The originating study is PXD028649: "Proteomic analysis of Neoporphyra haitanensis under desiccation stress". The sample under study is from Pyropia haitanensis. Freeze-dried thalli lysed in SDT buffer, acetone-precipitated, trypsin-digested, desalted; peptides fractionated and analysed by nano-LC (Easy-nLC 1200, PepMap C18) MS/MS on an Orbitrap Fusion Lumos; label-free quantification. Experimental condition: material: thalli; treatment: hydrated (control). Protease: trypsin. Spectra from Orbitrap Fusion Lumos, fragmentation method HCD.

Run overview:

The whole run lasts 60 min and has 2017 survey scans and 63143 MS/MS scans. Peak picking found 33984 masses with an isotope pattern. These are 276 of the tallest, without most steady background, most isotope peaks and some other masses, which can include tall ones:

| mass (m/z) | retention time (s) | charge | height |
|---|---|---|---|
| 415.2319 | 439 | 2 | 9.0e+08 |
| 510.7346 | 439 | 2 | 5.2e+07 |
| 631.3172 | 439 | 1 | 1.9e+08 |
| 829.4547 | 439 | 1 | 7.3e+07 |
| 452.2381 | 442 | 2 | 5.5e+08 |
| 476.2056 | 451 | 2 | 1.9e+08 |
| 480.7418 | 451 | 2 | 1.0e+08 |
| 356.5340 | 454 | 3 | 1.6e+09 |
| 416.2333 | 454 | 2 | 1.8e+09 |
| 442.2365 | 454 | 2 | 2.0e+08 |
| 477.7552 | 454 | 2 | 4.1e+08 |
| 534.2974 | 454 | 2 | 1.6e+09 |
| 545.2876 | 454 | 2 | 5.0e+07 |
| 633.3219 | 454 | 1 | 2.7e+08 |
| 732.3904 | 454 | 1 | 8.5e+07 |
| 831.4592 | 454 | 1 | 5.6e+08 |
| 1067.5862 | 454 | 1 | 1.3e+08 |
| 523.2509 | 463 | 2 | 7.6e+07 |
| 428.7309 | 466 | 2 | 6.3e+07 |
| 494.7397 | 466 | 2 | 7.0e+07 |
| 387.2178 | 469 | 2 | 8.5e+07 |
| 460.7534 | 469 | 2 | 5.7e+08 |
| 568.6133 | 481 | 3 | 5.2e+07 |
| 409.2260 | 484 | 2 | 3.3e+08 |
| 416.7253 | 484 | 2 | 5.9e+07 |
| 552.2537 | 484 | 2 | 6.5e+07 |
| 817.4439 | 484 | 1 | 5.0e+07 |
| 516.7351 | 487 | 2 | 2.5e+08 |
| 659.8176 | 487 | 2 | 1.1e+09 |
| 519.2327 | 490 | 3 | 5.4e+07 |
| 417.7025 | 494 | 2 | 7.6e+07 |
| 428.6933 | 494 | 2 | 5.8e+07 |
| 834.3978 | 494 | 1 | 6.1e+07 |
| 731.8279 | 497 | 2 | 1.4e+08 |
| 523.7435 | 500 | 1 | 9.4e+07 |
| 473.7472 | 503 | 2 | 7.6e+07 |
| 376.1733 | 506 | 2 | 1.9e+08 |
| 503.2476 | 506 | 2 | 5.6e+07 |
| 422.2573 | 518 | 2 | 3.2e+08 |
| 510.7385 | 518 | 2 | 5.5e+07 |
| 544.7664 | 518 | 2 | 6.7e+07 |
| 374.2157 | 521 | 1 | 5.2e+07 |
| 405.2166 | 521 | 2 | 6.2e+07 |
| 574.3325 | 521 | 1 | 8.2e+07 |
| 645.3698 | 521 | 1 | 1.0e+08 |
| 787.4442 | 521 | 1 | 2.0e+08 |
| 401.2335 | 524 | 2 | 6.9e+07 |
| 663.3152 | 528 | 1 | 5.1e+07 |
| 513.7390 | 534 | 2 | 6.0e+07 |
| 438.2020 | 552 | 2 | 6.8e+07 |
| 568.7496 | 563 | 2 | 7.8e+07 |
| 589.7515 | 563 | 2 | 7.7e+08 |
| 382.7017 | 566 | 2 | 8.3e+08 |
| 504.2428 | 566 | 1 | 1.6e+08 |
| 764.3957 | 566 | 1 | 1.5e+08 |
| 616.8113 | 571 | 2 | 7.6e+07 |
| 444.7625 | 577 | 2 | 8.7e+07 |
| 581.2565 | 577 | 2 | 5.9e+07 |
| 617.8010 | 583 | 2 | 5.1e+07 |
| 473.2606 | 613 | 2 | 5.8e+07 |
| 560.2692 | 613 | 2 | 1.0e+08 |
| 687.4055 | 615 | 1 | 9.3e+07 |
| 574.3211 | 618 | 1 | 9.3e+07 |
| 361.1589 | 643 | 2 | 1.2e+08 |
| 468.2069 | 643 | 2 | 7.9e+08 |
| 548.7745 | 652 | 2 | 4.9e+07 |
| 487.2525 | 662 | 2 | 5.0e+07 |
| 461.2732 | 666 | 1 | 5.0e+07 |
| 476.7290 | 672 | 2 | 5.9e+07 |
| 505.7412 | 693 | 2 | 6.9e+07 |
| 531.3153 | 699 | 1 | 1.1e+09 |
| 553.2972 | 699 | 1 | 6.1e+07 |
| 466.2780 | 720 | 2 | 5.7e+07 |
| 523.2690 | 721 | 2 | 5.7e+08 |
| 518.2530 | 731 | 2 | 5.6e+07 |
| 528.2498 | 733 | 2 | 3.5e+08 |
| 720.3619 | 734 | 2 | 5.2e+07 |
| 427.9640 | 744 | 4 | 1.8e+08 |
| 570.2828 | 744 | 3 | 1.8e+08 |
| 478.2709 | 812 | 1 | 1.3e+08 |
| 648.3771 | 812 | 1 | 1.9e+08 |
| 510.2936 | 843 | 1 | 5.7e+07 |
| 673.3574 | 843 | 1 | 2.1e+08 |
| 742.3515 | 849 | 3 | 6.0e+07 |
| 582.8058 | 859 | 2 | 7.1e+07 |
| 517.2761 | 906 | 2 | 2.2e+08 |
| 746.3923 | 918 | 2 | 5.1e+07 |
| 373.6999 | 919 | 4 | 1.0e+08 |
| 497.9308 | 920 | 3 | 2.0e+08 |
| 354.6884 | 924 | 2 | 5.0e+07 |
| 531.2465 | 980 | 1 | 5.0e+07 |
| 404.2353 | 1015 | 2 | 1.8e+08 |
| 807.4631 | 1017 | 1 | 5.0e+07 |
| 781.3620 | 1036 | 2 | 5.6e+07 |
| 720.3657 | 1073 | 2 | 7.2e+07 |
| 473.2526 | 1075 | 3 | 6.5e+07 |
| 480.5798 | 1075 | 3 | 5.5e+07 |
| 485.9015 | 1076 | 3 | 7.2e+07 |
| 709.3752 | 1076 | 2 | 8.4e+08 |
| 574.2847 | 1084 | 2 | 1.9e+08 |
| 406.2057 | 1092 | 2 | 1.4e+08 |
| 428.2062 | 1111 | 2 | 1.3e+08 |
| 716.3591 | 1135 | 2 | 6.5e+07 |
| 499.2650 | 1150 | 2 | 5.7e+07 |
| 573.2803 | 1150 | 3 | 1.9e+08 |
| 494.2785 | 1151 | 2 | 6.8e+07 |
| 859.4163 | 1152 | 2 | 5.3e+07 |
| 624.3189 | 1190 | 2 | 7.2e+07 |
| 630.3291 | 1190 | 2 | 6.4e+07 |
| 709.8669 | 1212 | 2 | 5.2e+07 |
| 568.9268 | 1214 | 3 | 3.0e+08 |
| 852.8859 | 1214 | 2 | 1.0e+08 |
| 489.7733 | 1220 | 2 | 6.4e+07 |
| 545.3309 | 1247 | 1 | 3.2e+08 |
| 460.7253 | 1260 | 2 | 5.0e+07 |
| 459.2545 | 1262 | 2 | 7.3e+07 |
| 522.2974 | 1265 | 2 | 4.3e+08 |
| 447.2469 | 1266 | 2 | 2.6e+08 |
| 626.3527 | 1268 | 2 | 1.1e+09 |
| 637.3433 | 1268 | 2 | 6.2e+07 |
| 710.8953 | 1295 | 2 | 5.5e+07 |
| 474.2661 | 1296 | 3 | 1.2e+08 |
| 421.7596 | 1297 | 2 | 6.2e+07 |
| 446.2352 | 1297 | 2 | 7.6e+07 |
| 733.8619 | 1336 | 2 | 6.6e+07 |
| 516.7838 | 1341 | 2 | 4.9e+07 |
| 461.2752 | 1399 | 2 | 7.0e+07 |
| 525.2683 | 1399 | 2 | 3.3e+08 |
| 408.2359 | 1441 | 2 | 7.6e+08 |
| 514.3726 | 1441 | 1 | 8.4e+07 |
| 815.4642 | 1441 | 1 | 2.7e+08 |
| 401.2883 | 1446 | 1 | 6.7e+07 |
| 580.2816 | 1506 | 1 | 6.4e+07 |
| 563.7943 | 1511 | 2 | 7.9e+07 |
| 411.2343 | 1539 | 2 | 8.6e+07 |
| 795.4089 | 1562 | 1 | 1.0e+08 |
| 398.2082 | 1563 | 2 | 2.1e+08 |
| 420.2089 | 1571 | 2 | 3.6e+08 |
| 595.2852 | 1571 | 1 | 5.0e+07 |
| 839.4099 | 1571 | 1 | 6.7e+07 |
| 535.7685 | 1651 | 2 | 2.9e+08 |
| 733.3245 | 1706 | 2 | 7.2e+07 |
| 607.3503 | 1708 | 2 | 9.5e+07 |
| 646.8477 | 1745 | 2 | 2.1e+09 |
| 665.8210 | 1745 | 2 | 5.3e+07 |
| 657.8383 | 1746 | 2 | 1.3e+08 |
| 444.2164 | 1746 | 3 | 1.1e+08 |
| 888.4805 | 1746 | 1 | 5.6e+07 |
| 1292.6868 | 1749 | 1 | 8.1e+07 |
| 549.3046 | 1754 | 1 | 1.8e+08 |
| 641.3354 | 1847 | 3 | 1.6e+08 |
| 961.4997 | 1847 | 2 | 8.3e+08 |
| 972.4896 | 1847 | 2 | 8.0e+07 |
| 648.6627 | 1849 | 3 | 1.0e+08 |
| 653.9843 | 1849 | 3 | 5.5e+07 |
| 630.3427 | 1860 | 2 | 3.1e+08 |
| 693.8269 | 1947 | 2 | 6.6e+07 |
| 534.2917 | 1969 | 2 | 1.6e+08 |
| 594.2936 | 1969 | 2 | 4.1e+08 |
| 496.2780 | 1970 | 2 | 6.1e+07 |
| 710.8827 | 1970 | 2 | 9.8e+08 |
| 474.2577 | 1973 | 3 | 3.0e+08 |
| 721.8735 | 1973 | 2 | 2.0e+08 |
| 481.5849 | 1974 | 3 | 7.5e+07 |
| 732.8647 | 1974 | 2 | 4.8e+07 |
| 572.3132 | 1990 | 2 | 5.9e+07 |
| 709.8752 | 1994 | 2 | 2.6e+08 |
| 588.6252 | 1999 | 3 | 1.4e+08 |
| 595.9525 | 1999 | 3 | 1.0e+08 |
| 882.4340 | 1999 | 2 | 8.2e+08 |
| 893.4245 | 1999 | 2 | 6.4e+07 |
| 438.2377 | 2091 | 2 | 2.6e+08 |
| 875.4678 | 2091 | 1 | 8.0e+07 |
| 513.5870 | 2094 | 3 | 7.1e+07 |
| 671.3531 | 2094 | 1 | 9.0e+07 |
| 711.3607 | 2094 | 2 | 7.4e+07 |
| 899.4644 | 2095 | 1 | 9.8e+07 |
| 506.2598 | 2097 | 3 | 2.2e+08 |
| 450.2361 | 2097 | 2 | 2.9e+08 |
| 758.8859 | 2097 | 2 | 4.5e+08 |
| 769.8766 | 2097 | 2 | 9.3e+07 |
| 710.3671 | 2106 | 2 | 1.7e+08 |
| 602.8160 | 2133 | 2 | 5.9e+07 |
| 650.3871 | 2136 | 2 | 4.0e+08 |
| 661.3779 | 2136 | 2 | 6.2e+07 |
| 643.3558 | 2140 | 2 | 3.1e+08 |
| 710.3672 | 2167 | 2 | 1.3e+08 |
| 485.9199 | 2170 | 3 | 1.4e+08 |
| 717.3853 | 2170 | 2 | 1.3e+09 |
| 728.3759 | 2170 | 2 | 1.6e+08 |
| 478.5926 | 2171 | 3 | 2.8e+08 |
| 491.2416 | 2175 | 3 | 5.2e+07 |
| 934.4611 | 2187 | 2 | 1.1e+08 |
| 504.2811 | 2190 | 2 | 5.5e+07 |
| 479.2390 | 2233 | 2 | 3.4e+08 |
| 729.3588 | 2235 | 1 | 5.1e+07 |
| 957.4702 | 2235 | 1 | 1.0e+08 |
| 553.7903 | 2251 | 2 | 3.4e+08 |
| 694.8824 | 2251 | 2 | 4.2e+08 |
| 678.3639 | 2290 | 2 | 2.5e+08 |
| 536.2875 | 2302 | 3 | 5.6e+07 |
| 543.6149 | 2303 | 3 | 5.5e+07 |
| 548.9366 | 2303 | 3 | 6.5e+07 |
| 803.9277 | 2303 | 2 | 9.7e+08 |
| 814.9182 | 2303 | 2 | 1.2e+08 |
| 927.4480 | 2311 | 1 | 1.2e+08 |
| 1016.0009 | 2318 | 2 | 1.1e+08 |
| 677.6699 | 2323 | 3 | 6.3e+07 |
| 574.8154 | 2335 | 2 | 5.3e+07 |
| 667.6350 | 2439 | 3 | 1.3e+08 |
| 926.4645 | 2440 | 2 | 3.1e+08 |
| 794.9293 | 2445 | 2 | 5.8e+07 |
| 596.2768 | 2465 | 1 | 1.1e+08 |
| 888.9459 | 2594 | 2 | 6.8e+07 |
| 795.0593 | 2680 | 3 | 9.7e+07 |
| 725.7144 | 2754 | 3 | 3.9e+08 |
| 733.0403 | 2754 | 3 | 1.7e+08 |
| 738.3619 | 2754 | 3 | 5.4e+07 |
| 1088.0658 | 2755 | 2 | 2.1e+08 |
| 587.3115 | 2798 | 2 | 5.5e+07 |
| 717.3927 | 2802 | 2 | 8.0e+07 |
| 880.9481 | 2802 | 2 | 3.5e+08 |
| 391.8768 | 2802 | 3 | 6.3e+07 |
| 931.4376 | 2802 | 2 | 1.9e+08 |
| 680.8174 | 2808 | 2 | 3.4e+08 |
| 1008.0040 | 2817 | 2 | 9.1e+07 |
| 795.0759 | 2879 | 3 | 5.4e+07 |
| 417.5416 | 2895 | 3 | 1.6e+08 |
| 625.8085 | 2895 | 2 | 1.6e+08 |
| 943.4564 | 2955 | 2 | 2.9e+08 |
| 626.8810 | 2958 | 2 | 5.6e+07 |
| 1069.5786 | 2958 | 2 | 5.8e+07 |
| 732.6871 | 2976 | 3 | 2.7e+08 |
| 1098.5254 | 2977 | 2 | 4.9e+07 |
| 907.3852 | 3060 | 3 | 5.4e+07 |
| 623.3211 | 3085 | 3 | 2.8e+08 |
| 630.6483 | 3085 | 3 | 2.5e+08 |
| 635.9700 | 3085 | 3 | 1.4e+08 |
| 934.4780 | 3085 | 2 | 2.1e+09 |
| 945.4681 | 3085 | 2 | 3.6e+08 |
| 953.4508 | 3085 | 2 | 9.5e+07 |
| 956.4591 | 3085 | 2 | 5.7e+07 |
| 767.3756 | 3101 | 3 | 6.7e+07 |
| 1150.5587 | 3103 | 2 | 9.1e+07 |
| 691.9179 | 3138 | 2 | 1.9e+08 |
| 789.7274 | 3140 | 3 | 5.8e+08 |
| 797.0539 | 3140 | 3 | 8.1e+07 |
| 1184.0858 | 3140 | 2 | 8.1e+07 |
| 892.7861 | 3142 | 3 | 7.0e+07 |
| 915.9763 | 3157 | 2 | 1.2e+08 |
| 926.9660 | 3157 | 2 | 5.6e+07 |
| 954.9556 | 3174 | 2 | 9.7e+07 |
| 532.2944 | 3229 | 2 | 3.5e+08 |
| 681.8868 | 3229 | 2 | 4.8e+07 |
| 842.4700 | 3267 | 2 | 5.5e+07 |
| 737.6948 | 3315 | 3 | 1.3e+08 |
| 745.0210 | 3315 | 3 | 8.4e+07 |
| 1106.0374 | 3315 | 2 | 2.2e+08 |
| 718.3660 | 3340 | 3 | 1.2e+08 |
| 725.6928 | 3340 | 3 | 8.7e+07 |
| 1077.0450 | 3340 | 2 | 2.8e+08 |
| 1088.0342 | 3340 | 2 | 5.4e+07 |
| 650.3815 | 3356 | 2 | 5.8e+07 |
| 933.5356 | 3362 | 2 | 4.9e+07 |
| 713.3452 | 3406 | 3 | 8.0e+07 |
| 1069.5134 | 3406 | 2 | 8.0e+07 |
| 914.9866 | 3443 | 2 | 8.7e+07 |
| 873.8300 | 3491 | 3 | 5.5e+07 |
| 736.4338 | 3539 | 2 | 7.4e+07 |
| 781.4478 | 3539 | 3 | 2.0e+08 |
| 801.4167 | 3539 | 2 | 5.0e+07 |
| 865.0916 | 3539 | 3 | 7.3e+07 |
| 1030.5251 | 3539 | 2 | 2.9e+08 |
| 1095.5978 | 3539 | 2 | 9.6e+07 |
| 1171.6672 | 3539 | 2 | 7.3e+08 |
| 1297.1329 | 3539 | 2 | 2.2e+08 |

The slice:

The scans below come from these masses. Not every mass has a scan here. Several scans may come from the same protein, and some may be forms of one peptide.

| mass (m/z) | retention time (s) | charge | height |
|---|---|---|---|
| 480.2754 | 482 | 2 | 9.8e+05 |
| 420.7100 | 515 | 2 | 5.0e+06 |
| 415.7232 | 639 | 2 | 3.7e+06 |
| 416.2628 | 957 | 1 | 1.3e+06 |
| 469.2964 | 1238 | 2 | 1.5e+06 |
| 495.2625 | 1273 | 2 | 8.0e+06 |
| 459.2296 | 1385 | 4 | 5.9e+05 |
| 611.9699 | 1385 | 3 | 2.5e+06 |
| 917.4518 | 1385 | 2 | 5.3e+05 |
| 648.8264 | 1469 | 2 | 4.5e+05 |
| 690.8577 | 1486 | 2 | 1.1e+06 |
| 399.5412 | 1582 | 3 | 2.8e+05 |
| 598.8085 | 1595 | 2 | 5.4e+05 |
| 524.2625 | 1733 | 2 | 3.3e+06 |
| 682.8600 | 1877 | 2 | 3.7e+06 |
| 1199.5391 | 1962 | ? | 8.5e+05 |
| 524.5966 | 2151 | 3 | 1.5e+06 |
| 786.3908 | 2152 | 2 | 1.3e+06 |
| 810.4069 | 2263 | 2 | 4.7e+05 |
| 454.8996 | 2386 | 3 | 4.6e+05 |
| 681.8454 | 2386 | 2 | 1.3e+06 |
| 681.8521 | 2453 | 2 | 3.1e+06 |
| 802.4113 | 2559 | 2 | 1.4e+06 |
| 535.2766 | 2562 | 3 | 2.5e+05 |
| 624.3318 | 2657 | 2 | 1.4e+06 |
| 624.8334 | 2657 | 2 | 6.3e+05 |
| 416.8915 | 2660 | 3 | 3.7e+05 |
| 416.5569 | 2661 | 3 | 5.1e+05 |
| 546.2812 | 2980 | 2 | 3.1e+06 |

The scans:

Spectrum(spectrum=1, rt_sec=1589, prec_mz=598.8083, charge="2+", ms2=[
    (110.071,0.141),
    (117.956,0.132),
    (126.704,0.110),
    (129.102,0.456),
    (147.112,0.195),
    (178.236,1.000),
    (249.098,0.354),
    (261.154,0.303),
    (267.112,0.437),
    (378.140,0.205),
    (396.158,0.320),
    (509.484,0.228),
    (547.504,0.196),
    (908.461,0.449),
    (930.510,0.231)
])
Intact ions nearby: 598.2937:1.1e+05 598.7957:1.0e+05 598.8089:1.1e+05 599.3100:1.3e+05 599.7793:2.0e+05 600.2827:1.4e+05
Fragment ions: 147.112: y1+ +K | 261.154: y2+ +N | 930.510: y7+ | 267.112: b2+ +EH | 396.158: b3+ +E | 129.102: y1-H2O+ | 249.098: b2-H2O+ | 378.140: b3-H2O+ | 110.071: immonium H
Leading candidate: EHEWQLLNK
Estimated confidence: almost certain
Alternatives: nothing close
Source protein: Heat shock protein 90-2 (W0IAD1, Pyropia haitanensis)

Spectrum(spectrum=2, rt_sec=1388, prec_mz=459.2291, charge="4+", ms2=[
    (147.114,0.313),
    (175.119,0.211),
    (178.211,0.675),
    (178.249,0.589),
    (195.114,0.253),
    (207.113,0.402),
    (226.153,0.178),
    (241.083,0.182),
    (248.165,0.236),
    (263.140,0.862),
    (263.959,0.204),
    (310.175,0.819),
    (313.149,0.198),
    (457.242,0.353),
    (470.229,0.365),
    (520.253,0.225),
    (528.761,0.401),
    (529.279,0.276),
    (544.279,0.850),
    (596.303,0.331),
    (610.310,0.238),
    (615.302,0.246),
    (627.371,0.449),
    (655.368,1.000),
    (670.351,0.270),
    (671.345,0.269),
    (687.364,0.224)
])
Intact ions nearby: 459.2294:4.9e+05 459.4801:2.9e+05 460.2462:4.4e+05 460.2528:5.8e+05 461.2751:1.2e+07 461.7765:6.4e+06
Fragment ions: 147.114: y1+ +K | 310.175: y2+ +Y | 457.242: y3+ +F | 544.279: y4+ +S | 615.302: y5+ +A | 226.153: b2+ +KP | 470.229: b4+ +ED | 670.351: b6+ +VT | 528.761: b9++ +KEE | 520.253: b9-NH3++
Leading candidate: KPEDVTKEEYASFYK
Estimated confidence: almost certain
Alternatives: nothing close
Source protein: Heat shock protein 90-2 (W0IAD1, Pyropia haitanensis)

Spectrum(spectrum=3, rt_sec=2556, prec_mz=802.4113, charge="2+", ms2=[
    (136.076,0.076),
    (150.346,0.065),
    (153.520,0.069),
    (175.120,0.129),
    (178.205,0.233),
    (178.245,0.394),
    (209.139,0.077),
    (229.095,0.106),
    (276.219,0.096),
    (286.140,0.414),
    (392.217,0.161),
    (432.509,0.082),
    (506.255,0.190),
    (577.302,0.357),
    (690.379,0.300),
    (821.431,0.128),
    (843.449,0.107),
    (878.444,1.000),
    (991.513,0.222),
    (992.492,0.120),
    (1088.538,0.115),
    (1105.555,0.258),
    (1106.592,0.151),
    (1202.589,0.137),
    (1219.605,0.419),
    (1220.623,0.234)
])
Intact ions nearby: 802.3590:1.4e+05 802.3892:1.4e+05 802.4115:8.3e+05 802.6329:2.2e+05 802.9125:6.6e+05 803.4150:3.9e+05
Fragment ions: 392.217: y4+ | 506.255: y5+ +N | 577.302: y6+ +A | 690.379: y7+ +I | 821.431: y8+ +M | 878.444: y9+ +G | 991.513: y10+ +L | 1105.555: y11+ +N | 1219.605: y12+ +N | 286.140: b3+ +GDL | 1088.538: y11-NH3+ | 1202.589: y12-NH3+ | 229.095: internal NN
Leading candidate: GDLVNNLGMIANSGTK
Estimated confidence: almost certain
Alternatives: nothing close
Source protein: Heat shock protein 90-2 (W0IAD1, Pyropia haitanensis)

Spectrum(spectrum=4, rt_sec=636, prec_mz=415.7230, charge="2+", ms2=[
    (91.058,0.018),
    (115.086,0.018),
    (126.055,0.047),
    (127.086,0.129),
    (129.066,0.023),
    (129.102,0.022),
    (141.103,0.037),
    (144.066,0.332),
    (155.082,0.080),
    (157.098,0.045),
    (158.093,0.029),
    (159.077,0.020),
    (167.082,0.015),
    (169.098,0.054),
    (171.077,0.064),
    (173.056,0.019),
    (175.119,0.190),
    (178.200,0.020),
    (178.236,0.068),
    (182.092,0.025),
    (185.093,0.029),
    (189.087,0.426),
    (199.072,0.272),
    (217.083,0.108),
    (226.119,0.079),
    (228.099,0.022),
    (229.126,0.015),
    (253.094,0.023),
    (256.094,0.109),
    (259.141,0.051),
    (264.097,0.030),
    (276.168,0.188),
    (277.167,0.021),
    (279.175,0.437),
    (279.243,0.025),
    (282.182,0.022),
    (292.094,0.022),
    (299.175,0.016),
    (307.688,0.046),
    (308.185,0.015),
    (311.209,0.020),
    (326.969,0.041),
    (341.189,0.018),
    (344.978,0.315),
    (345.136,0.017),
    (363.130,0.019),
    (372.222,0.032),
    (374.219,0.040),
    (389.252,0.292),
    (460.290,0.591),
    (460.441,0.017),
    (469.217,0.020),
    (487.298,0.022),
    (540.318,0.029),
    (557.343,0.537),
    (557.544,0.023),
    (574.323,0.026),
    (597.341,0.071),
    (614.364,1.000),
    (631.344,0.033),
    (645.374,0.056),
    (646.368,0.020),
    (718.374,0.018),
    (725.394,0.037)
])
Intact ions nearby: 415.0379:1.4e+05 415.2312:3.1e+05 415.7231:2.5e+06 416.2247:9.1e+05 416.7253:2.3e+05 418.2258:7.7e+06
Fragment ions: 175.119: y1+ +R | 276.168: y2+ +T | 389.252: y3+ +L | 460.290: y4+ +A | 557.343: y5+ +P | 279.175: y5++ | 614.364: y6+ +G | 307.688: y6++ | 217.083: b2+ +DT | 158.093: y1-NH3+ | 259.141: y2-NH3+ | 372.222: y3-NH3+ | 540.318: y5-NH3+ | 597.341: y6-NH3+ | 299.175: y6-NH3++ | 199.072: b2-H2O+ | 256.094: b3-H2O+ | 189.087: a2+ | 127.086: internal GP-CO | 141.103: internal PA-CO | 155.082: internal GP | 159.077: internal TG | 169.098: internal PA | 226.119: internal GPA | 282.182: internal PAL
Leading candidate: DTGPALTR
Estimated confidence: almost certain
Alternatives: nothing close
Source protein: Heat shock protein 90-2 (W0IAD1, Pyropia haitanensis)

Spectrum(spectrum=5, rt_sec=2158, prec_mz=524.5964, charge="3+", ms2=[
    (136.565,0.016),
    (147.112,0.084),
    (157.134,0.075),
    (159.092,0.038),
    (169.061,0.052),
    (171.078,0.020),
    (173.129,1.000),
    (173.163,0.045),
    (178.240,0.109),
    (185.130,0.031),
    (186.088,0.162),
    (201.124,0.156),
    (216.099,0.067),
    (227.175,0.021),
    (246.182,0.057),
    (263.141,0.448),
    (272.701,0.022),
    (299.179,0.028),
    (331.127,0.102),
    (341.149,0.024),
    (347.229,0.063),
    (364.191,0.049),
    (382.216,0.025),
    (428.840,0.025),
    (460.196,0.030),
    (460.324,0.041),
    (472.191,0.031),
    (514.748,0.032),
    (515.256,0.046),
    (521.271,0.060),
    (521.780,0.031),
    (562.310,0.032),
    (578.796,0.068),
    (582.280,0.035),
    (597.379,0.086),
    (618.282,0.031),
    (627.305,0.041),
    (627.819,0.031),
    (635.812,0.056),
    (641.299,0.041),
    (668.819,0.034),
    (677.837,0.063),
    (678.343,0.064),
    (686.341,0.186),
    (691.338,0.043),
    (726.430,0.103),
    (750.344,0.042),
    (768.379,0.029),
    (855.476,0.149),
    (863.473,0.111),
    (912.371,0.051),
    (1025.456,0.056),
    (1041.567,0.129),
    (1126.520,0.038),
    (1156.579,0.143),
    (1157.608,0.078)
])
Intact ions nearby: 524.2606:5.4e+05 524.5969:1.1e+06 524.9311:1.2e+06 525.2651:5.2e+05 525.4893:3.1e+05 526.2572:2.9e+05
Fragment ions: 147.112: y1+ +K | 246.182: y2+ +V | 347.229: y3+ +T | 460.324: y4+ +L | 597.379: y5+ +H | 726.430: y6+ +E | 855.476: y7+ +E | 521.271: y8++ +W | 1156.579: y9+ +D | 578.796: y9++ | 635.812: y10++ +N | 686.341: y11++ +T | 201.124: b2+ +SI | 627.305: y10-NH3++ | 173.129: a2+ | 216.099: internal TN | 331.127: internal TND | 159.092: immonium W
Leading candidate: SITNDWEEHLTVK
Estimated confidence: almost certain
Alternatives: nothing close
Source protein: Heat shock protein 90-2 (W0IAD1, Pyropia haitanensis)

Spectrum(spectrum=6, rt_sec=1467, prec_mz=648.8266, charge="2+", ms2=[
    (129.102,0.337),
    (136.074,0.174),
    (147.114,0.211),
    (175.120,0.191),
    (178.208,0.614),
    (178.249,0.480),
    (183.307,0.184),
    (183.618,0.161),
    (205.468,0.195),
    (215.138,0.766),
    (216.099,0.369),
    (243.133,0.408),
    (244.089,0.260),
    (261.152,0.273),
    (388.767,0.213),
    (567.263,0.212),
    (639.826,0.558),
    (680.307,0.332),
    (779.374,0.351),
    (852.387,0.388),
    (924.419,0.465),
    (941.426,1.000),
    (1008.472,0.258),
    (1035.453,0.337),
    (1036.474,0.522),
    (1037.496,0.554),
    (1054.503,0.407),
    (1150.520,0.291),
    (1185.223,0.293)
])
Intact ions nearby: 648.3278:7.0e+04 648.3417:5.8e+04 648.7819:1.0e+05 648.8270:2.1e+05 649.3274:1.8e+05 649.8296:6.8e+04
Fragment ions: 147.114: y1+ +K | 261.152: y2+ +N | 941.426: y9+ | 1054.503: y10+ +I | 243.133: b2+ +EL | 852.387: b8+ | 1036.474: b10+ +AL | 1150.520: b11+ +N | 129.102: y1-H2O+ | 924.419: y9-NH3+ | 1037.496: y10-NH3+ | 215.138: a2+ | 639.826: prec-H2O++
Leading candidate: ELISNASDALNK and a sodium ion in place of a proton (+21.982 Da), position not fixed by the fragments
Estimated confidence: about even
Alternatives: nothing close
Source protein: Heat shock protein 90-2 (W0IAD1, Pyropia haitanensis), if the peptide is right

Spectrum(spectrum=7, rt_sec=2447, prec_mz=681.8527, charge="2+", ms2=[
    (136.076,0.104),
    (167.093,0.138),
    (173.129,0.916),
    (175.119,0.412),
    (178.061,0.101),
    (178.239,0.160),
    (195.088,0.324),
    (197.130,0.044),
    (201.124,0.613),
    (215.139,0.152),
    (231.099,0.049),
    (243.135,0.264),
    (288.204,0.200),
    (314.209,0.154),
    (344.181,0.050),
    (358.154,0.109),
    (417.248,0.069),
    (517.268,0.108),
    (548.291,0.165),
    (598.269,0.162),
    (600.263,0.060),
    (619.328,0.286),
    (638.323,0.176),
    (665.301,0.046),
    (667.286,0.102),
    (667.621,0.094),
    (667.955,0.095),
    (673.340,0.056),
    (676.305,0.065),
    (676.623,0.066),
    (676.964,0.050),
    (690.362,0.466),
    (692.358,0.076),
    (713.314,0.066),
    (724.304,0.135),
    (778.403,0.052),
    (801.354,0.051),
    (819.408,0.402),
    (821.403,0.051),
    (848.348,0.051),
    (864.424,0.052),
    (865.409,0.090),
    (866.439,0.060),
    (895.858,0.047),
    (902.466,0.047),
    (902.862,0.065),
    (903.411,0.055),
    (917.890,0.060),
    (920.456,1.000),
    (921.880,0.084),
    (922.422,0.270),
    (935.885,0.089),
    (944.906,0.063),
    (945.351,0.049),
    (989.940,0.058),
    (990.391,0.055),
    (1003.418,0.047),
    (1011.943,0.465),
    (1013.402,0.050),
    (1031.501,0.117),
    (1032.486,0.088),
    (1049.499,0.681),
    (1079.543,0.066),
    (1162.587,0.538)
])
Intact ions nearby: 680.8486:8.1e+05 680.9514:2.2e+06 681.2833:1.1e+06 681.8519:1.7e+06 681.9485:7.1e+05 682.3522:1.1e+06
Fragment ions: 175.119: y1+ +R | 288.204: y2+ +I | 417.248: y3+ +E | 548.291: y4+ +M | 619.328: y5+ +A | 690.362: y6+ +A | 819.408: y7+ +E | 920.456: y8+ +T | 1049.499: y9+ +E | 1162.587: y10+ +L | 201.124: b2+ +SI | 314.209: b3+ +L | 673.340: b6+ +ETE | 173.129: a2+ | 215.139: internal LE-CO | 231.099: internal ET | 243.135: internal LE | 344.181: internal LET
Leading candidate: SILETEAAMEIR
Estimated confidence: almost certain
Alternatives: nothing close
Source protein: Heat shock protein 90-2 (W0IAD1, Pyropia haitanensis)

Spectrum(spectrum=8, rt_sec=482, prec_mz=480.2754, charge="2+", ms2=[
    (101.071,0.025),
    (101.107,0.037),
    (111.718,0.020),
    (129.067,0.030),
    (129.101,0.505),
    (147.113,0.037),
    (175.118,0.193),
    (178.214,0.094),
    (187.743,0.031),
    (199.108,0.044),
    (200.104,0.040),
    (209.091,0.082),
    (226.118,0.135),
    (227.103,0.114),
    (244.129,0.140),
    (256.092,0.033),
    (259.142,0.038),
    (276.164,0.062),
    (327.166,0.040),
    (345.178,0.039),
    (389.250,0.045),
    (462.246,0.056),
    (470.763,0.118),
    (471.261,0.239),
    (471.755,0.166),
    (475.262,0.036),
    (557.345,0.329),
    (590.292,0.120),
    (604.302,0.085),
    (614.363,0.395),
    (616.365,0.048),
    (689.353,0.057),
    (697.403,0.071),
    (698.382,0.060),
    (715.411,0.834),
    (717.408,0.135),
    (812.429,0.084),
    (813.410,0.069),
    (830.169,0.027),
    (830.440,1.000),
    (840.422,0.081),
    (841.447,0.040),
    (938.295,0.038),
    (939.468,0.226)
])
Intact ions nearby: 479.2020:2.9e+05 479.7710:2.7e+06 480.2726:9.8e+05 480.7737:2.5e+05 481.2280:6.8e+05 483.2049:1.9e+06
Fragment ions: 175.118: y1+ +R | 276.164: y2+ +T | 389.250: y3+ +L | 557.345: y5+ +PA | 614.363: y6+ +G | 715.411: y7+ +T | 830.440: y8+ +D | 244.129: b2+ +KD | 345.178: b3+ +T | 259.142: y2-NH3+ | 697.403: y7-H2O+ | 698.382: y7-NH3+ | 812.429: y8-H2O+ | 813.410: y8-NH3+ | 226.118: b2-H2O+ | 227.103: b2-NH3+ | 327.166: b3-H2O+ | 101.107: a1+ | 470.763: prec-H2O++ | 471.261: prec-NH3++
Leading candidate: KDTGPALTR selected as M+1
Estimated confidence: highly likely
Alternatives: nothing close
Source protein: Heat shock protein 90-2 (W0IAD1, Pyropia haitanensis)

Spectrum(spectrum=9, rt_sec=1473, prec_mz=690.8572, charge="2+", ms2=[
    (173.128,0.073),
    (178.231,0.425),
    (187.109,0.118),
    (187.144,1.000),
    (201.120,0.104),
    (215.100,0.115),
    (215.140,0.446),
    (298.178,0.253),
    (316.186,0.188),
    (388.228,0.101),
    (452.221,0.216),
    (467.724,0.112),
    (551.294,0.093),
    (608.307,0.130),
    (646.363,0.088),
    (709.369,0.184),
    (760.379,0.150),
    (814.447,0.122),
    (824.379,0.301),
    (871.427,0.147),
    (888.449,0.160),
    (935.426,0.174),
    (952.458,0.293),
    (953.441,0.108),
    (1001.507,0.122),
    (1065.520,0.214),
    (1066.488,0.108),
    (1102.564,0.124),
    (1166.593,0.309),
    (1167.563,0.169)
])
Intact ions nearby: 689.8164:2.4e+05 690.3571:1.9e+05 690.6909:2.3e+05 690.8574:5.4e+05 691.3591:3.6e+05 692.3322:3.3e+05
Fragment ions: 452.221: y4+ | 551.294: y5+ +V | 608.307: y6+ +G | 709.369: y7+ +T | 824.379: y8+ +D | 952.458: y9+ +Q | 1065.520: y10+ +L | 1166.593: y11+ +T | 215.140: b2+ +TL | 316.186: b3+ +T | 888.449: y9-CH4SO+ | 935.426: y9-NH3+ | 467.724: y9-H2O++ | 298.178: b3-H2O+ | 187.144: a2+
Leading candidate: TLTLQDTGVGM(+15.99)TK
Estimated confidence: almost certain
Alternatives: nothing close
Source protein: Heat shock protein 90-2 (W0IAD1, Pyropia haitanensis)

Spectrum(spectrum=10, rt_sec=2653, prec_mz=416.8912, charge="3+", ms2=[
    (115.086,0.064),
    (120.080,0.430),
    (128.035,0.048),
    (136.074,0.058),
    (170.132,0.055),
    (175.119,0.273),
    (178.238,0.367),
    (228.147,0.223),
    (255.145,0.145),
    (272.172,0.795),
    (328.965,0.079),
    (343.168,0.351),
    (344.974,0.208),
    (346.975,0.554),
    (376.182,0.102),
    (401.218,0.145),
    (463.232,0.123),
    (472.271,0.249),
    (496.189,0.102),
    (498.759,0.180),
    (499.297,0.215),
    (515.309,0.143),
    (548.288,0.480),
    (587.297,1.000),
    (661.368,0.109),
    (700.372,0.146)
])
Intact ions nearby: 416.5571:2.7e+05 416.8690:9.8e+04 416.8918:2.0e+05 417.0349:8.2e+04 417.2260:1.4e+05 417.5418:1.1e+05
Fragment ions: 175.119: y1+ +R | 272.172: y2+ +P | 401.218: y3+ +E | 548.288: y4+ +F | 661.368: y5+ +L | 228.147: b2+ +RA | 472.271: b4+ +PF | 587.297: b5+ +D | 700.372: b6+ +L | 255.145: y2-NH3+ | 120.080: immonium F
Leading candidate: RAPFDLFEPR selected as M+1
Estimated confidence: almost certain
Alternatives: nothing close
Source protein: Heat shock protein 90-2 (W0IAD1, Pyropia haitanensis)

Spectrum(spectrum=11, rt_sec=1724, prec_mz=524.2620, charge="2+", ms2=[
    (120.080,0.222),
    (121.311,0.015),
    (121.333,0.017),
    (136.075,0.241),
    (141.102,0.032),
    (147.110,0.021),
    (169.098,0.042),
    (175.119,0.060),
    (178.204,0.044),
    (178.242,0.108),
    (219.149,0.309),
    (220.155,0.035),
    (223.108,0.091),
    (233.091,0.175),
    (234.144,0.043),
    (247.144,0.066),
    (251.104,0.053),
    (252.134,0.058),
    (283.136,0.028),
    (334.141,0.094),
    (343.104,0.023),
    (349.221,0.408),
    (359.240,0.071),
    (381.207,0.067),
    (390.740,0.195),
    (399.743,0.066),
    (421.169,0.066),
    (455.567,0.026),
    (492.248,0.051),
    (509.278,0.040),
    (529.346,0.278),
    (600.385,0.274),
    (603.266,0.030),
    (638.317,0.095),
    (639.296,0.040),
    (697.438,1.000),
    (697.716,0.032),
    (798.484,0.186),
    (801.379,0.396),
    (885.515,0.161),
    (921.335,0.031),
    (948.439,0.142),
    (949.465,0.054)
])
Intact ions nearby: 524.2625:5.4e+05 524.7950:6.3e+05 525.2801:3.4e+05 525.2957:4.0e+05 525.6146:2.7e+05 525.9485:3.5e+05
Fragment ions: 147.110: y1+ +K | 234.144: y2+ +S | 381.207: y3+ +F | 509.278: y4+ +Q | 638.317: y5+ +E | 801.379: y6+ +Y | 948.439: y7+ +F | 247.144: b2+ +VF | 492.248: y4-NH3+ | 219.149: a2+ | 421.169: internal YEQ | 120.080: immonium F | 136.075: immonium Y
Leading candidate: VFYEQFSK
Estimated confidence: almost certain
Alternatives: nothing close
Source protein: Heat shock protein 90-2 (W0IAD1, Pyropia haitanensis)

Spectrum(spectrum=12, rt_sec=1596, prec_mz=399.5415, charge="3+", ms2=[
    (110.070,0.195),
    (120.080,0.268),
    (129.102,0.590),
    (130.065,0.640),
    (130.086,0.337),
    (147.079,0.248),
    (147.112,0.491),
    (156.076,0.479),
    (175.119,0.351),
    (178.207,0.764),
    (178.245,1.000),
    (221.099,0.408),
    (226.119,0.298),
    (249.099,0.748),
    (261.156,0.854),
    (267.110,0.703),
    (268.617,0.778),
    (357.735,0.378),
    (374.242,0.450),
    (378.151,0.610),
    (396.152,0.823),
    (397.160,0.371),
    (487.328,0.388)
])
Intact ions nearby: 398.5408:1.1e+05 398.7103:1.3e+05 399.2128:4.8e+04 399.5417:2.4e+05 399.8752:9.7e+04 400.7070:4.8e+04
The same neutral mass as scan 1, in a different charge state and at about the same time. Shared peaks include scan 1's b2+, b3+, y1+ and y2+.
Fragment ions: 147.112: y1+ +K | 261.156: y2+ +N | 374.242: y3+ +L | 487.328: y4+ +L | 267.110: b2+ +EH | 396.152: b3+ +E | 129.102: y1-H2O+ | 130.086: y1-NH3+ | 249.099: b2-H2O+ | 110.070: immonium H
Leading candidate: EHEWQLLNK
Estimated confidence: almost certain
Alternatives: nothing close
Source protein: Heat shock protein 90-2 (W0IAD1, Pyropia haitanensis)

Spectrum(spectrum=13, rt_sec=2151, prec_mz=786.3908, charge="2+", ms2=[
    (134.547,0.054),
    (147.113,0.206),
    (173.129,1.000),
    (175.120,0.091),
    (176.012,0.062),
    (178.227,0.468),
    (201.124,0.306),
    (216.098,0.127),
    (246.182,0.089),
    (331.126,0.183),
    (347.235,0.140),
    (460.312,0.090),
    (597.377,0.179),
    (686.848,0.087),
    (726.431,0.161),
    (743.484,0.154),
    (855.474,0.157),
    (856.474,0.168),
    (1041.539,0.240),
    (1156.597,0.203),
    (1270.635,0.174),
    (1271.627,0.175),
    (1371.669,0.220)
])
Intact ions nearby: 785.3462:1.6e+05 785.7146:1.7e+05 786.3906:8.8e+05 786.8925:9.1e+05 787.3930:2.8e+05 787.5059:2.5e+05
The same neutral mass as scan 5, at another charge and at about the same time. Recurring here: scan 5's b2+, y1+, y2+, y3+, y4+, y5+, y6+ and y7+.
Fragment ions: 147.113: y1+ +K | 246.182: y2+ +V | 347.235: y3+ +T | 460.312: y4+ +L | 597.377: y5+ +H | 726.431: y6+ +E | 855.474: y7+ +E | 1041.539: y8+ +W | 1270.635: y10+ +ND | 1371.669: y11+ +T | 201.124: b2+ +SI | 173.129: a2+ | 216.098: internal TN | 331.126: internal TND | 856.474: y7+ isotope | 1271.627: y10+ isotope
Leading candidate: SITNDWEEHLTVK
Estimated confidence: almost certain
Alternatives: nothing close
Source protein: Heat shock protein 90-2 (W0IAD1, Pyropia haitanensis)

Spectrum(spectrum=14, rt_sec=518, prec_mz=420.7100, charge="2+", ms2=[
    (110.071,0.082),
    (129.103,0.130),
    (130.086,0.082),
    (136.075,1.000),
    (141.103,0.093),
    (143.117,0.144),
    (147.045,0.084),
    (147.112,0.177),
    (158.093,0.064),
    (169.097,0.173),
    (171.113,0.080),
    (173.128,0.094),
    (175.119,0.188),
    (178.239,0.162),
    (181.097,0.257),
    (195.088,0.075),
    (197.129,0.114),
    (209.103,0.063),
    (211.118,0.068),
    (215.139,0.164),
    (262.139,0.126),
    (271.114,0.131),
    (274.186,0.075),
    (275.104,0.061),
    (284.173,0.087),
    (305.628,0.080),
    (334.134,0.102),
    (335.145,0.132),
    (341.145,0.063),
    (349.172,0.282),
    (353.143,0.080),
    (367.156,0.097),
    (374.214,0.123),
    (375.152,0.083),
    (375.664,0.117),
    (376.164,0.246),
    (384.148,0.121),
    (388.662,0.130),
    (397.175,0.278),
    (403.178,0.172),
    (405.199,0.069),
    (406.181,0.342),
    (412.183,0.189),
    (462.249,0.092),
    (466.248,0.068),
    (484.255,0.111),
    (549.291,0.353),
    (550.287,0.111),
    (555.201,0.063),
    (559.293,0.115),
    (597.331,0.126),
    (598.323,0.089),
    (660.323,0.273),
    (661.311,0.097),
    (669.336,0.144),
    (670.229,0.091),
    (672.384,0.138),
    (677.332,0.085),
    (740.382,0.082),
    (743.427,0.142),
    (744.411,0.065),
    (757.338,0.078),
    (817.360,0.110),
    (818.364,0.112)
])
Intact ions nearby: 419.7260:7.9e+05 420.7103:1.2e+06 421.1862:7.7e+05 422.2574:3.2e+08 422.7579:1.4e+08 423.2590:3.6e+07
Fragment ions: 147.112: y1+ +K | 262.139: y2+ +D | 349.172: y3+ +S | 462.249: y4+ +L | 549.291: y5+ +S | 129.103: y1-H2O+ | 130.086: y1-NH3+ | 660.323: y6-NH3+ | 275.104: b2-NH3+ | 403.178: internal SLSD | 136.075: immonium Y
Leading candidate: YQSLSDK
Estimated confidence: almost certain
Alternatives: nothing close
Source protein: Heat shock protein 90-2 (W0IAD1, Pyropia haitanensis)

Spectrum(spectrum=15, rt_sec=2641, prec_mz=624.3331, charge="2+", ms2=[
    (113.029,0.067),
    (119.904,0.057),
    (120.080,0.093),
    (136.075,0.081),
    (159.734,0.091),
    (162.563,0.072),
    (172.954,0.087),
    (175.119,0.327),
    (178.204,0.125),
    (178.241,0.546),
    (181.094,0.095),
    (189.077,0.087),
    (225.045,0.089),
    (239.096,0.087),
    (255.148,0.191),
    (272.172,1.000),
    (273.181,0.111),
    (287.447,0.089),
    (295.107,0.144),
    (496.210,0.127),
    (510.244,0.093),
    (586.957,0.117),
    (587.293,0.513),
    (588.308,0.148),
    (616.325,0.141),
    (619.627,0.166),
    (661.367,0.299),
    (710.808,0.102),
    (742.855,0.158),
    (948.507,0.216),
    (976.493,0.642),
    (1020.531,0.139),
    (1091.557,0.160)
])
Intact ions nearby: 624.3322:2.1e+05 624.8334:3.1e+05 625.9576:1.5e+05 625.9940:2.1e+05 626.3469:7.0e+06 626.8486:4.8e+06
Fragment ions: 175.119: y1+ +R | 272.172: y2+ +P | 661.367: y5+ +LFE | 1020.531: y8+ +PFD | 1091.557: y9+ +A | 587.293: b5+ | 976.493: b8+ +LFE | 255.148: y2-NH3+ | 120.080: immonium F
Leading candidate: RAPFDLFEPR
Estimated confidence: highly likely
Alternatives: nothing close
Source protein: Heat shock protein 90-2 (W0IAD1, Pyropia haitanensis)

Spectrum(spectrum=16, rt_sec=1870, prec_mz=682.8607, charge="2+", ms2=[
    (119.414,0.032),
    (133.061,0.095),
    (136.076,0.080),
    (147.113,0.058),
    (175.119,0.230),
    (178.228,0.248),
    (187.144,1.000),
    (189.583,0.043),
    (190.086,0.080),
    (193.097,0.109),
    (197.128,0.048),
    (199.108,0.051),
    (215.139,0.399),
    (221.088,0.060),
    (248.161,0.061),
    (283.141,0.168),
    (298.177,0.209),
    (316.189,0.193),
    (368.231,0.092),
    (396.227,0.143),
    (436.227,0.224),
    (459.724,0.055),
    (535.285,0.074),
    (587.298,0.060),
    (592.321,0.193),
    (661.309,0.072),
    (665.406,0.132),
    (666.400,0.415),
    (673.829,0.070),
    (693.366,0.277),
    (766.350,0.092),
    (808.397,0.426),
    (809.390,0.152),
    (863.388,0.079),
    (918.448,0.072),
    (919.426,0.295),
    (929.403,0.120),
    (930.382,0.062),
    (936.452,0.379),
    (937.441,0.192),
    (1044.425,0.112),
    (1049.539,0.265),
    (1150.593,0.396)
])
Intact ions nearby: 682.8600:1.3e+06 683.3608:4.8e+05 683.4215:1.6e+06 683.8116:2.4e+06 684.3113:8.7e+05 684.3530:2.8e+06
Against scan 9, the neutral mass is about 15.99 Da lighter. Shared peaks include scan 9's b2+ and b3+. Moved by the same mass: that scan's y4+ to 436.227, y6+ to 592.321, y7+ to 693.366, y8+ to 808.397, y9+ to 936.452.
Fragment ions: 147.113: y1+ +K | 248.161: y2+ +T | 436.227: y4+ +GM | 535.285: y5+ +V | 592.321: y6+ +G | 693.366: y7+ +T | 808.397: y8+ +D | 936.452: y9+ +Q | 1049.539: y10+ +L | 1150.593: y11+ +T | 215.139: b2+ +TL | 316.189: b3+ +T | 918.448: y9-H2O+ | 919.426: y9-NH3+ | 459.724: y9-H2O++ | 197.128: b2-H2O+ | 298.177: b3-H2O+ | 187.144: a2+
Leading candidate: TLTLQDTGVGMTK
Estimated confidence: almost certain
Alternatives: nothing close
Source protein: Heat shock protein 90-2 (W0IAD1, Pyropia haitanensis)

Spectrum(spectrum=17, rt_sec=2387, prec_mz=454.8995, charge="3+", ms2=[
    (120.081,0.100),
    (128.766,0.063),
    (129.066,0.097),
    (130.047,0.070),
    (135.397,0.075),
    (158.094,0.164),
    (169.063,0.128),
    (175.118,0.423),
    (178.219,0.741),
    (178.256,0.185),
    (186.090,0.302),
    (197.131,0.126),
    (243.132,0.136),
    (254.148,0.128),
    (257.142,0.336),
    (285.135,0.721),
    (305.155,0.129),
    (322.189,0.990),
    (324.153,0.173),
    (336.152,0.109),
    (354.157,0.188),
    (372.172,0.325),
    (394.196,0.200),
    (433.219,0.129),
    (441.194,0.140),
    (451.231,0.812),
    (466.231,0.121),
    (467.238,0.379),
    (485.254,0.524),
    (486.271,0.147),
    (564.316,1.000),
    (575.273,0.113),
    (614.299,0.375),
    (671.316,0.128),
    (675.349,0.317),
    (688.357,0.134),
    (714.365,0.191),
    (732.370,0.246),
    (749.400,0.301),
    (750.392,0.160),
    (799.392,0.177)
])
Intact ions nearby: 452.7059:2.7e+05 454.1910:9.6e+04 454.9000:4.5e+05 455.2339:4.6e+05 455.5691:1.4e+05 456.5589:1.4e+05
Fragment ions: 175.118: y1+ +R | 322.189: y2+ +F | 451.231: y3+ +E | 564.316: y4+ +L | 749.400: y6+ +GQ | 285.135: b2+ +HF | 372.172: b3+ +S | 485.254: b4+ +L | 243.132: b4++ | 614.299: b5+ +E | 671.316: b6+ +G | 158.094: y1-NH3+ | 433.219: y3-H2O+ | 675.349: y5-NH3+ | 732.370: y6-NH3+ | 354.157: b3-H2O+ | 467.238: b4-H2O+ | 257.142: a2+ | 186.090: internal GQ | 120.081: immonium F
Leading candidate: HFSLEGQLEFR
Estimated confidence: almost certain
Alternatives: nothing close
Source protein: Heat shock protein 90-2 (W0IAD1, Pyropia haitanensis)

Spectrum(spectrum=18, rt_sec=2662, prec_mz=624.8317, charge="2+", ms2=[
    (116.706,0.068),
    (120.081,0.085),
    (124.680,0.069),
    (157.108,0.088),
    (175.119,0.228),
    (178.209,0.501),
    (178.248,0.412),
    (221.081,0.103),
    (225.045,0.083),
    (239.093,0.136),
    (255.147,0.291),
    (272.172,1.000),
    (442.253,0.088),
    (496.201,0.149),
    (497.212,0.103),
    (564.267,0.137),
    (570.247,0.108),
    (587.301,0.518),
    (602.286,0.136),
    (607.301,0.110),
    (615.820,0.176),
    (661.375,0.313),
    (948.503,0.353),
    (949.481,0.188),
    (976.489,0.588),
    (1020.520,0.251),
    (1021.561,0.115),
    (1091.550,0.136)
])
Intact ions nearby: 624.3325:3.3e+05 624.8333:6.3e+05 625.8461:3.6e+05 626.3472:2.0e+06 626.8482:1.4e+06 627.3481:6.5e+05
Fragment ions: 175.119: y1+ +R | 272.172: y2+ +P | 661.375: y5+ +LFE | 1020.520: y8+ +PFD | 1091.550: y9+ +A | 587.301: b5+ | 976.489: b8+ +LFE | 157.108: y1-H2O+ | 255.147: y2-NH3+ | 948.503: a8+ | 615.820: prec-NH3++ | 120.081: immonium F
Leading candidate: RAPFDLFEPR selected as M+1
Estimated confidence: almost certain
Alternatives: nothing close
Source protein: Heat shock protein 90-2 (W0IAD1, Pyropia haitanensis)

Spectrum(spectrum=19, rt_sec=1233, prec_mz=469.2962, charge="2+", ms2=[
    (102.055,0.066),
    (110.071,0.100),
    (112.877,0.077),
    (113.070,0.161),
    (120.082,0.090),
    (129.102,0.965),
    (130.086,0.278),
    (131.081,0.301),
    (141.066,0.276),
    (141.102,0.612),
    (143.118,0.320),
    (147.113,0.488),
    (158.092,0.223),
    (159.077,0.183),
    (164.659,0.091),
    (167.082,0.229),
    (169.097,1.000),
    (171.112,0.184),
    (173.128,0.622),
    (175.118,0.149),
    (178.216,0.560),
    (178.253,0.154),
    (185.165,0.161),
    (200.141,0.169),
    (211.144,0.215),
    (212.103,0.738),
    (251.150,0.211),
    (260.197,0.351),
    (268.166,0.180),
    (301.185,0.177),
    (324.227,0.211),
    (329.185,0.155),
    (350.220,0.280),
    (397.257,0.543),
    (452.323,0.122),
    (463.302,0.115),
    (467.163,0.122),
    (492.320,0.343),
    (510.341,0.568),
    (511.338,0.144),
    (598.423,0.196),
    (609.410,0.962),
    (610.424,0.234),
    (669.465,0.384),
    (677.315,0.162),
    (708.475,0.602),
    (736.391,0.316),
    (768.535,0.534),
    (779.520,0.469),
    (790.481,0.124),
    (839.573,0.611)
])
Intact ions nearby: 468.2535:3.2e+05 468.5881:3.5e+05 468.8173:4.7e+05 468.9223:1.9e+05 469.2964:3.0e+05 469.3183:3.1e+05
Fragment ions: 147.113: y1+ +K | 260.197: y2+ +L | 397.257: y3+ +H | 510.341: y4+ +L | 609.410: y5+ +V | 708.475: y6+ +V | 779.520: y7+ +A | 159.077: b2+ +GT | 329.185: b4+ +AV | 129.102: y1-H2O+ | 130.086: y1-NH3+ | 141.066: b2-H2O+ | 212.103: b3-H2O+ | 131.081: a2+ | 301.185: a4+ | 350.220: internal VLH | 463.302: internal VLHL | 110.071: immonium H
Leading candidate: GTAVVLHLK
Estimated confidence: almost certain
Alternatives: nothing close
Source protein: Heat shock protein 90-2 (W0IAD1, Pyropia haitanensis)

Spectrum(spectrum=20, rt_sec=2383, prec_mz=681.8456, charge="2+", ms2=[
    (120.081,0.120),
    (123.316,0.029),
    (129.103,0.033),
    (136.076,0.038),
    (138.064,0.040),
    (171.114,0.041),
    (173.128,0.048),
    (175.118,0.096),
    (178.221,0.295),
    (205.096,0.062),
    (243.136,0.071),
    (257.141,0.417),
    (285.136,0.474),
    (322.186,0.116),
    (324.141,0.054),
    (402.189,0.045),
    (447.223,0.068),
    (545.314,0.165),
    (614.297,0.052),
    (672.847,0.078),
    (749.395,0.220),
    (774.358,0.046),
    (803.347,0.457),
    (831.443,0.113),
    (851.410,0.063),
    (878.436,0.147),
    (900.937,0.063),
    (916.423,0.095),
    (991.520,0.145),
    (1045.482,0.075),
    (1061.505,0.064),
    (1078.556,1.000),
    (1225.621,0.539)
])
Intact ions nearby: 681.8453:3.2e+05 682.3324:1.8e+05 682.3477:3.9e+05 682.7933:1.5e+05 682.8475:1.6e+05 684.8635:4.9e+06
Same neutral mass as scan 17, in a different charge state and at about the same time. The peaks in common include that scan's b2+, b5+, y1+, y2+ and y6+.
Fragment ions: 175.118: y1+ +R | 322.186: y2+ +F | 749.395: y6+ | 878.436: y7+ +E | 991.520: y8+ +L | 1078.556: y9+ +S | 1225.621: y10+ +F | 285.136: b2+ +HF | 614.297: b5+ +SLE | 257.141: a2+ | 672.847: prec-H2O++ | 243.136: internal LE | 120.081: immonium F
Leading candidate: HFSLEGQLEFR
Estimated confidence: almost certain
Alternatives: nothing close
Source protein: Heat shock protein 90-2 (W0IAD1, Pyropia haitanensis)

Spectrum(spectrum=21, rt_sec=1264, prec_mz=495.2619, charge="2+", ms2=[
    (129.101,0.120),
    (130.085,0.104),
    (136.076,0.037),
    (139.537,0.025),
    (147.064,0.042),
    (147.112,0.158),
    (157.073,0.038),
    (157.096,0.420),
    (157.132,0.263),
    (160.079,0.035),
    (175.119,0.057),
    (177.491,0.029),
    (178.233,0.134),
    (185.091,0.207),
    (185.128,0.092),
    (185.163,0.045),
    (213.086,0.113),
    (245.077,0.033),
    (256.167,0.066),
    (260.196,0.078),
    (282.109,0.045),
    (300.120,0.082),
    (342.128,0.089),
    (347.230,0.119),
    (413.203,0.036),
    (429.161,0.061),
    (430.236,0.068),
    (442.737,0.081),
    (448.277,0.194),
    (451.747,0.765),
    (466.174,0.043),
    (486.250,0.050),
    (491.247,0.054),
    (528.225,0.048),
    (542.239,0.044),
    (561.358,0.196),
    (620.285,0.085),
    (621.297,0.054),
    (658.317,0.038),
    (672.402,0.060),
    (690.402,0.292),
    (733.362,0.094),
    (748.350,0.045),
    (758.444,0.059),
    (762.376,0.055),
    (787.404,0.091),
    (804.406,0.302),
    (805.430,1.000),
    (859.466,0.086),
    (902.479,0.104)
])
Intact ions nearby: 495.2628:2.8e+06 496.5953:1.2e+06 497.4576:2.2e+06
Fragment ions: 147.112: y1+ +K | 260.196: y2+ +L | 347.230: y3+ +S | 448.277: y4+ +T | 561.358: y5+ +L | 690.402: y6+ +E | 805.430: y7+ +D | 902.479: y8+ +P | 451.747: y8++ | 185.091: b2+ +SP | 300.120: b3+ +D | 429.161: b4+ +E | 542.239: b5+ +L | 129.101: y1-H2O+ | 130.085: y1-NH3+ | 672.402: y6-H2O+ | 442.737: y8-H2O++ | 282.109: b3-H2O+ | 157.096: a2+ | 486.250: prec-H2O++ | 213.086: internal PD | 245.077: internal DE | 342.128: internal PDE
Leading candidate: SPDELTSLK
Estimated confidence: almost certain
Alternatives: nothing close
Source protein: Heat shock protein 90-2 (W0IAD1, Pyropia haitanensis)

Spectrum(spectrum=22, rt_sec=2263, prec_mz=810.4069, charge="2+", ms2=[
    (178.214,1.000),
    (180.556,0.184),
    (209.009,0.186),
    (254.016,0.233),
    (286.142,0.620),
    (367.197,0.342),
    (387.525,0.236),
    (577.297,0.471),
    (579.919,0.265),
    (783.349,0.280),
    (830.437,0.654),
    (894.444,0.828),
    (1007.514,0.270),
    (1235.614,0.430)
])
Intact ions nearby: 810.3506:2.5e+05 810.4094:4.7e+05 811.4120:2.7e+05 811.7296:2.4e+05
Relative to scan 3, this peptide measures about 15.99 Da heavier. Shared peaks include that scan's b3+ and y6+. Shifted by that mass: scan 3's y9+ to 894.444, y10+ to 1007.514, y12+ to 1235.614.
Fragment ions: 577.297: y6+ | 894.444: y9+ +GM(+15.99)I | 1007.514: y10+ +L | 1235.614: y12+ +NN | 286.142: b3+ +GDL | 830.437: y9-CH4SO+ | 367.197: b4-H2O+
Leading candidate: GDLVNNLGM(+15.99)IANSGTK
Estimated confidence: highly likely
Alternatives: nothing close
Source protein: Heat shock protein 90-2 (W0IAD1, Pyropia haitanensis)

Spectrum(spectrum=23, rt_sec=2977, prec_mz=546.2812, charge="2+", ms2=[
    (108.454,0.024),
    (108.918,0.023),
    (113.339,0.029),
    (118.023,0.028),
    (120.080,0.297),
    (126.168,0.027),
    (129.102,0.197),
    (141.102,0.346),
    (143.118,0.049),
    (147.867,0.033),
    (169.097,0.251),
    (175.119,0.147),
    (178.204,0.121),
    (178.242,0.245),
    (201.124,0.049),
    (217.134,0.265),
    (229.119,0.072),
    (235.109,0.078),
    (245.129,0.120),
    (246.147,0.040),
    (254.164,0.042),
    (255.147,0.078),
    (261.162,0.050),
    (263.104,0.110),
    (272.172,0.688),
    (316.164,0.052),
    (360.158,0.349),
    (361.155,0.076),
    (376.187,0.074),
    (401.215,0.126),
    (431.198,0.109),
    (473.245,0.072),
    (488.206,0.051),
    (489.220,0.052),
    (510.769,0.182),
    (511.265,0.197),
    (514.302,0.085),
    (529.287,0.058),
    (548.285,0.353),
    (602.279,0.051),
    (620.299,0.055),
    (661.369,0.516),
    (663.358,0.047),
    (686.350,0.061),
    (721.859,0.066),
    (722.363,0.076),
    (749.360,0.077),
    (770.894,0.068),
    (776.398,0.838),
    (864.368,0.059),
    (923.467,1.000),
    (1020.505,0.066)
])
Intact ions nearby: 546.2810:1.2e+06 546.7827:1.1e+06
Compared with scan 15, this peptide measures about 156.10 Da lighter. Shared peaks include scan 15's y1+, y2+ and y5+. Shifted by that mass: scan 15's b5+ to 431.198 (b4+ here).
Fragment ions: 175.119: y1+ +R | 272.172: y2+ +P | 401.215: y3+ +E | 548.285: y4+ +F | 661.369: y5+ +L | 776.398: y6+ +D | 923.467: y7+ +F | 1020.505: y8+ +P | 510.769: y8++ | 169.097: b2+ +AP | 316.164: b3+ +F | 431.198: b4+ +D | 255.147: y2-NH3+ | 141.102: a2+ | 201.124: internal DL-CO | 217.134: internal PF-CO | 229.119: internal DL | 235.109: internal FD-CO | 245.129: internal PF | 261.162: internal LF | 263.104: internal FD | 360.158: internal PFD | 376.187: internal FDL | 120.080: immonium F
Leading candidate: APFDLFEPR
Estimated confidence: almost certain
Alternatives: nothing close
Source protein: Heat shock protein 90-2 (W0IAD1, Pyropia haitanensis)

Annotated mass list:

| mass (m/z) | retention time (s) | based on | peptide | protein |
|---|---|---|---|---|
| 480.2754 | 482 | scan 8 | KDTGPALTR selected as M+1 | Heat shock protein 90-2 (W0IAD1) |
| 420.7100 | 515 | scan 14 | YQSLSDK | Heat shock protein 90-2 (W0IAD1) |
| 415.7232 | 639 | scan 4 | DTGPALTR | Heat shock protein 90-2 (W0IAD1) |
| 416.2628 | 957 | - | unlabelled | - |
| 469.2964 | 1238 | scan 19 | GTAVVLHLK | Heat shock protein 90-2 (W0IAD1) |
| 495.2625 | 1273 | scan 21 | SPDELTSLK | Heat shock protein 90-2 (W0IAD1) |
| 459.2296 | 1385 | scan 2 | KPEDVTKEEYASFYK | Heat shock protein 90-2 (W0IAD1) |
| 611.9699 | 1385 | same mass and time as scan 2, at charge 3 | KPEDVTKEEYASFYK | Heat shock protein 90-2 (W0IAD1) |
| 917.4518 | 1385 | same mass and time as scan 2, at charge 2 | KPEDVTKEEYASFYK | Heat shock protein 90-2 (W0IAD1) |
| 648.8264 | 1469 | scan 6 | ELISNASDALNK and a sodium ion in place of a proton (+21.982 Da), position not fixed by the fragments (only a guess) | Heat shock protein 90-2 (W0IAD1), if the peptide is right |
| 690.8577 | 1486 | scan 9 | TLTLQDTGVGM(+15.99)TK | Heat shock protein 90-2 (W0IAD1) |
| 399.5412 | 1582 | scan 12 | EHEWQLLNK | Heat shock protein 90-2 (W0IAD1) |
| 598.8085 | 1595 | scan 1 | EHEWQLLNK | Heat shock protein 90-2 (W0IAD1) |
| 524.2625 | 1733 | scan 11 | VFYEQFSK | Heat shock protein 90-2 (W0IAD1) |
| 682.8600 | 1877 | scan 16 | TLTLQDTGVGMTK | Heat shock protein 90-2 (W0IAD1) |
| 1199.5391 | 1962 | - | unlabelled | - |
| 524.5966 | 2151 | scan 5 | SITNDWEEHLTVK | Heat shock protein 90-2 (W0IAD1) |
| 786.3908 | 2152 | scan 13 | SITNDWEEHLTVK | Heat shock protein 90-2 (W0IAD1) |
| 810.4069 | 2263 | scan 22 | GDLVNNLGM(+15.99)IANSGTK | Heat shock protein 90-2 (W0IAD1) |
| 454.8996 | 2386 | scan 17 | HFSLEGQLEFR | Heat shock protein 90-2 (W0IAD1) |
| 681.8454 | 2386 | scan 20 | HFSLEGQLEFR | Heat shock protein 90-2 (W0IAD1) |
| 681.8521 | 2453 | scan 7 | SILETEAAMEIR | Heat shock protein 90-2 (W0IAD1) |
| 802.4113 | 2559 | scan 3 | GDLVNNLGMIANSGTK | Heat shock protein 90-2 (W0IAD1) |
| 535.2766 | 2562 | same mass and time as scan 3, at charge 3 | GDLVNNLGMIANSGTK | Heat shock protein 90-2 (W0IAD1) |
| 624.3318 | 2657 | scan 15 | RAPFDLFEPR | Heat shock protein 90-2 (W0IAD1) |
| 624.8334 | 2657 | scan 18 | RAPFDLFEPR selected as M+1 | Heat shock protein 90-2 (W0IAD1) |
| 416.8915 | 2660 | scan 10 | RAPFDLFEPR selected as M+1 | Heat shock protein 90-2 (W0IAD1) |
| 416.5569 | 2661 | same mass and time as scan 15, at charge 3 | RAPFDLFEPR | Heat shock protein 90-2 (W0IAD1) |
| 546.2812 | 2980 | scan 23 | APFDLFEPR | Heat shock protein 90-2 (W0IAD1) |

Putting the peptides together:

- Scans 1, 2, 3, 4, 5, 7, 8, 9, 10, 11, 12, 13, 14, 15, 16, 17, 18, 19, 20, 21, 22 and 23: 15 peptides of Heat shock protein 90-2 (W0IAD1, Pyropia haitanensis). These scans cover residues 73-91, 100-128, 186-203, 310-318, 326-364, 372-381, 462-469 and 496-504 of its 760 residues. Scan 6 may belong here too.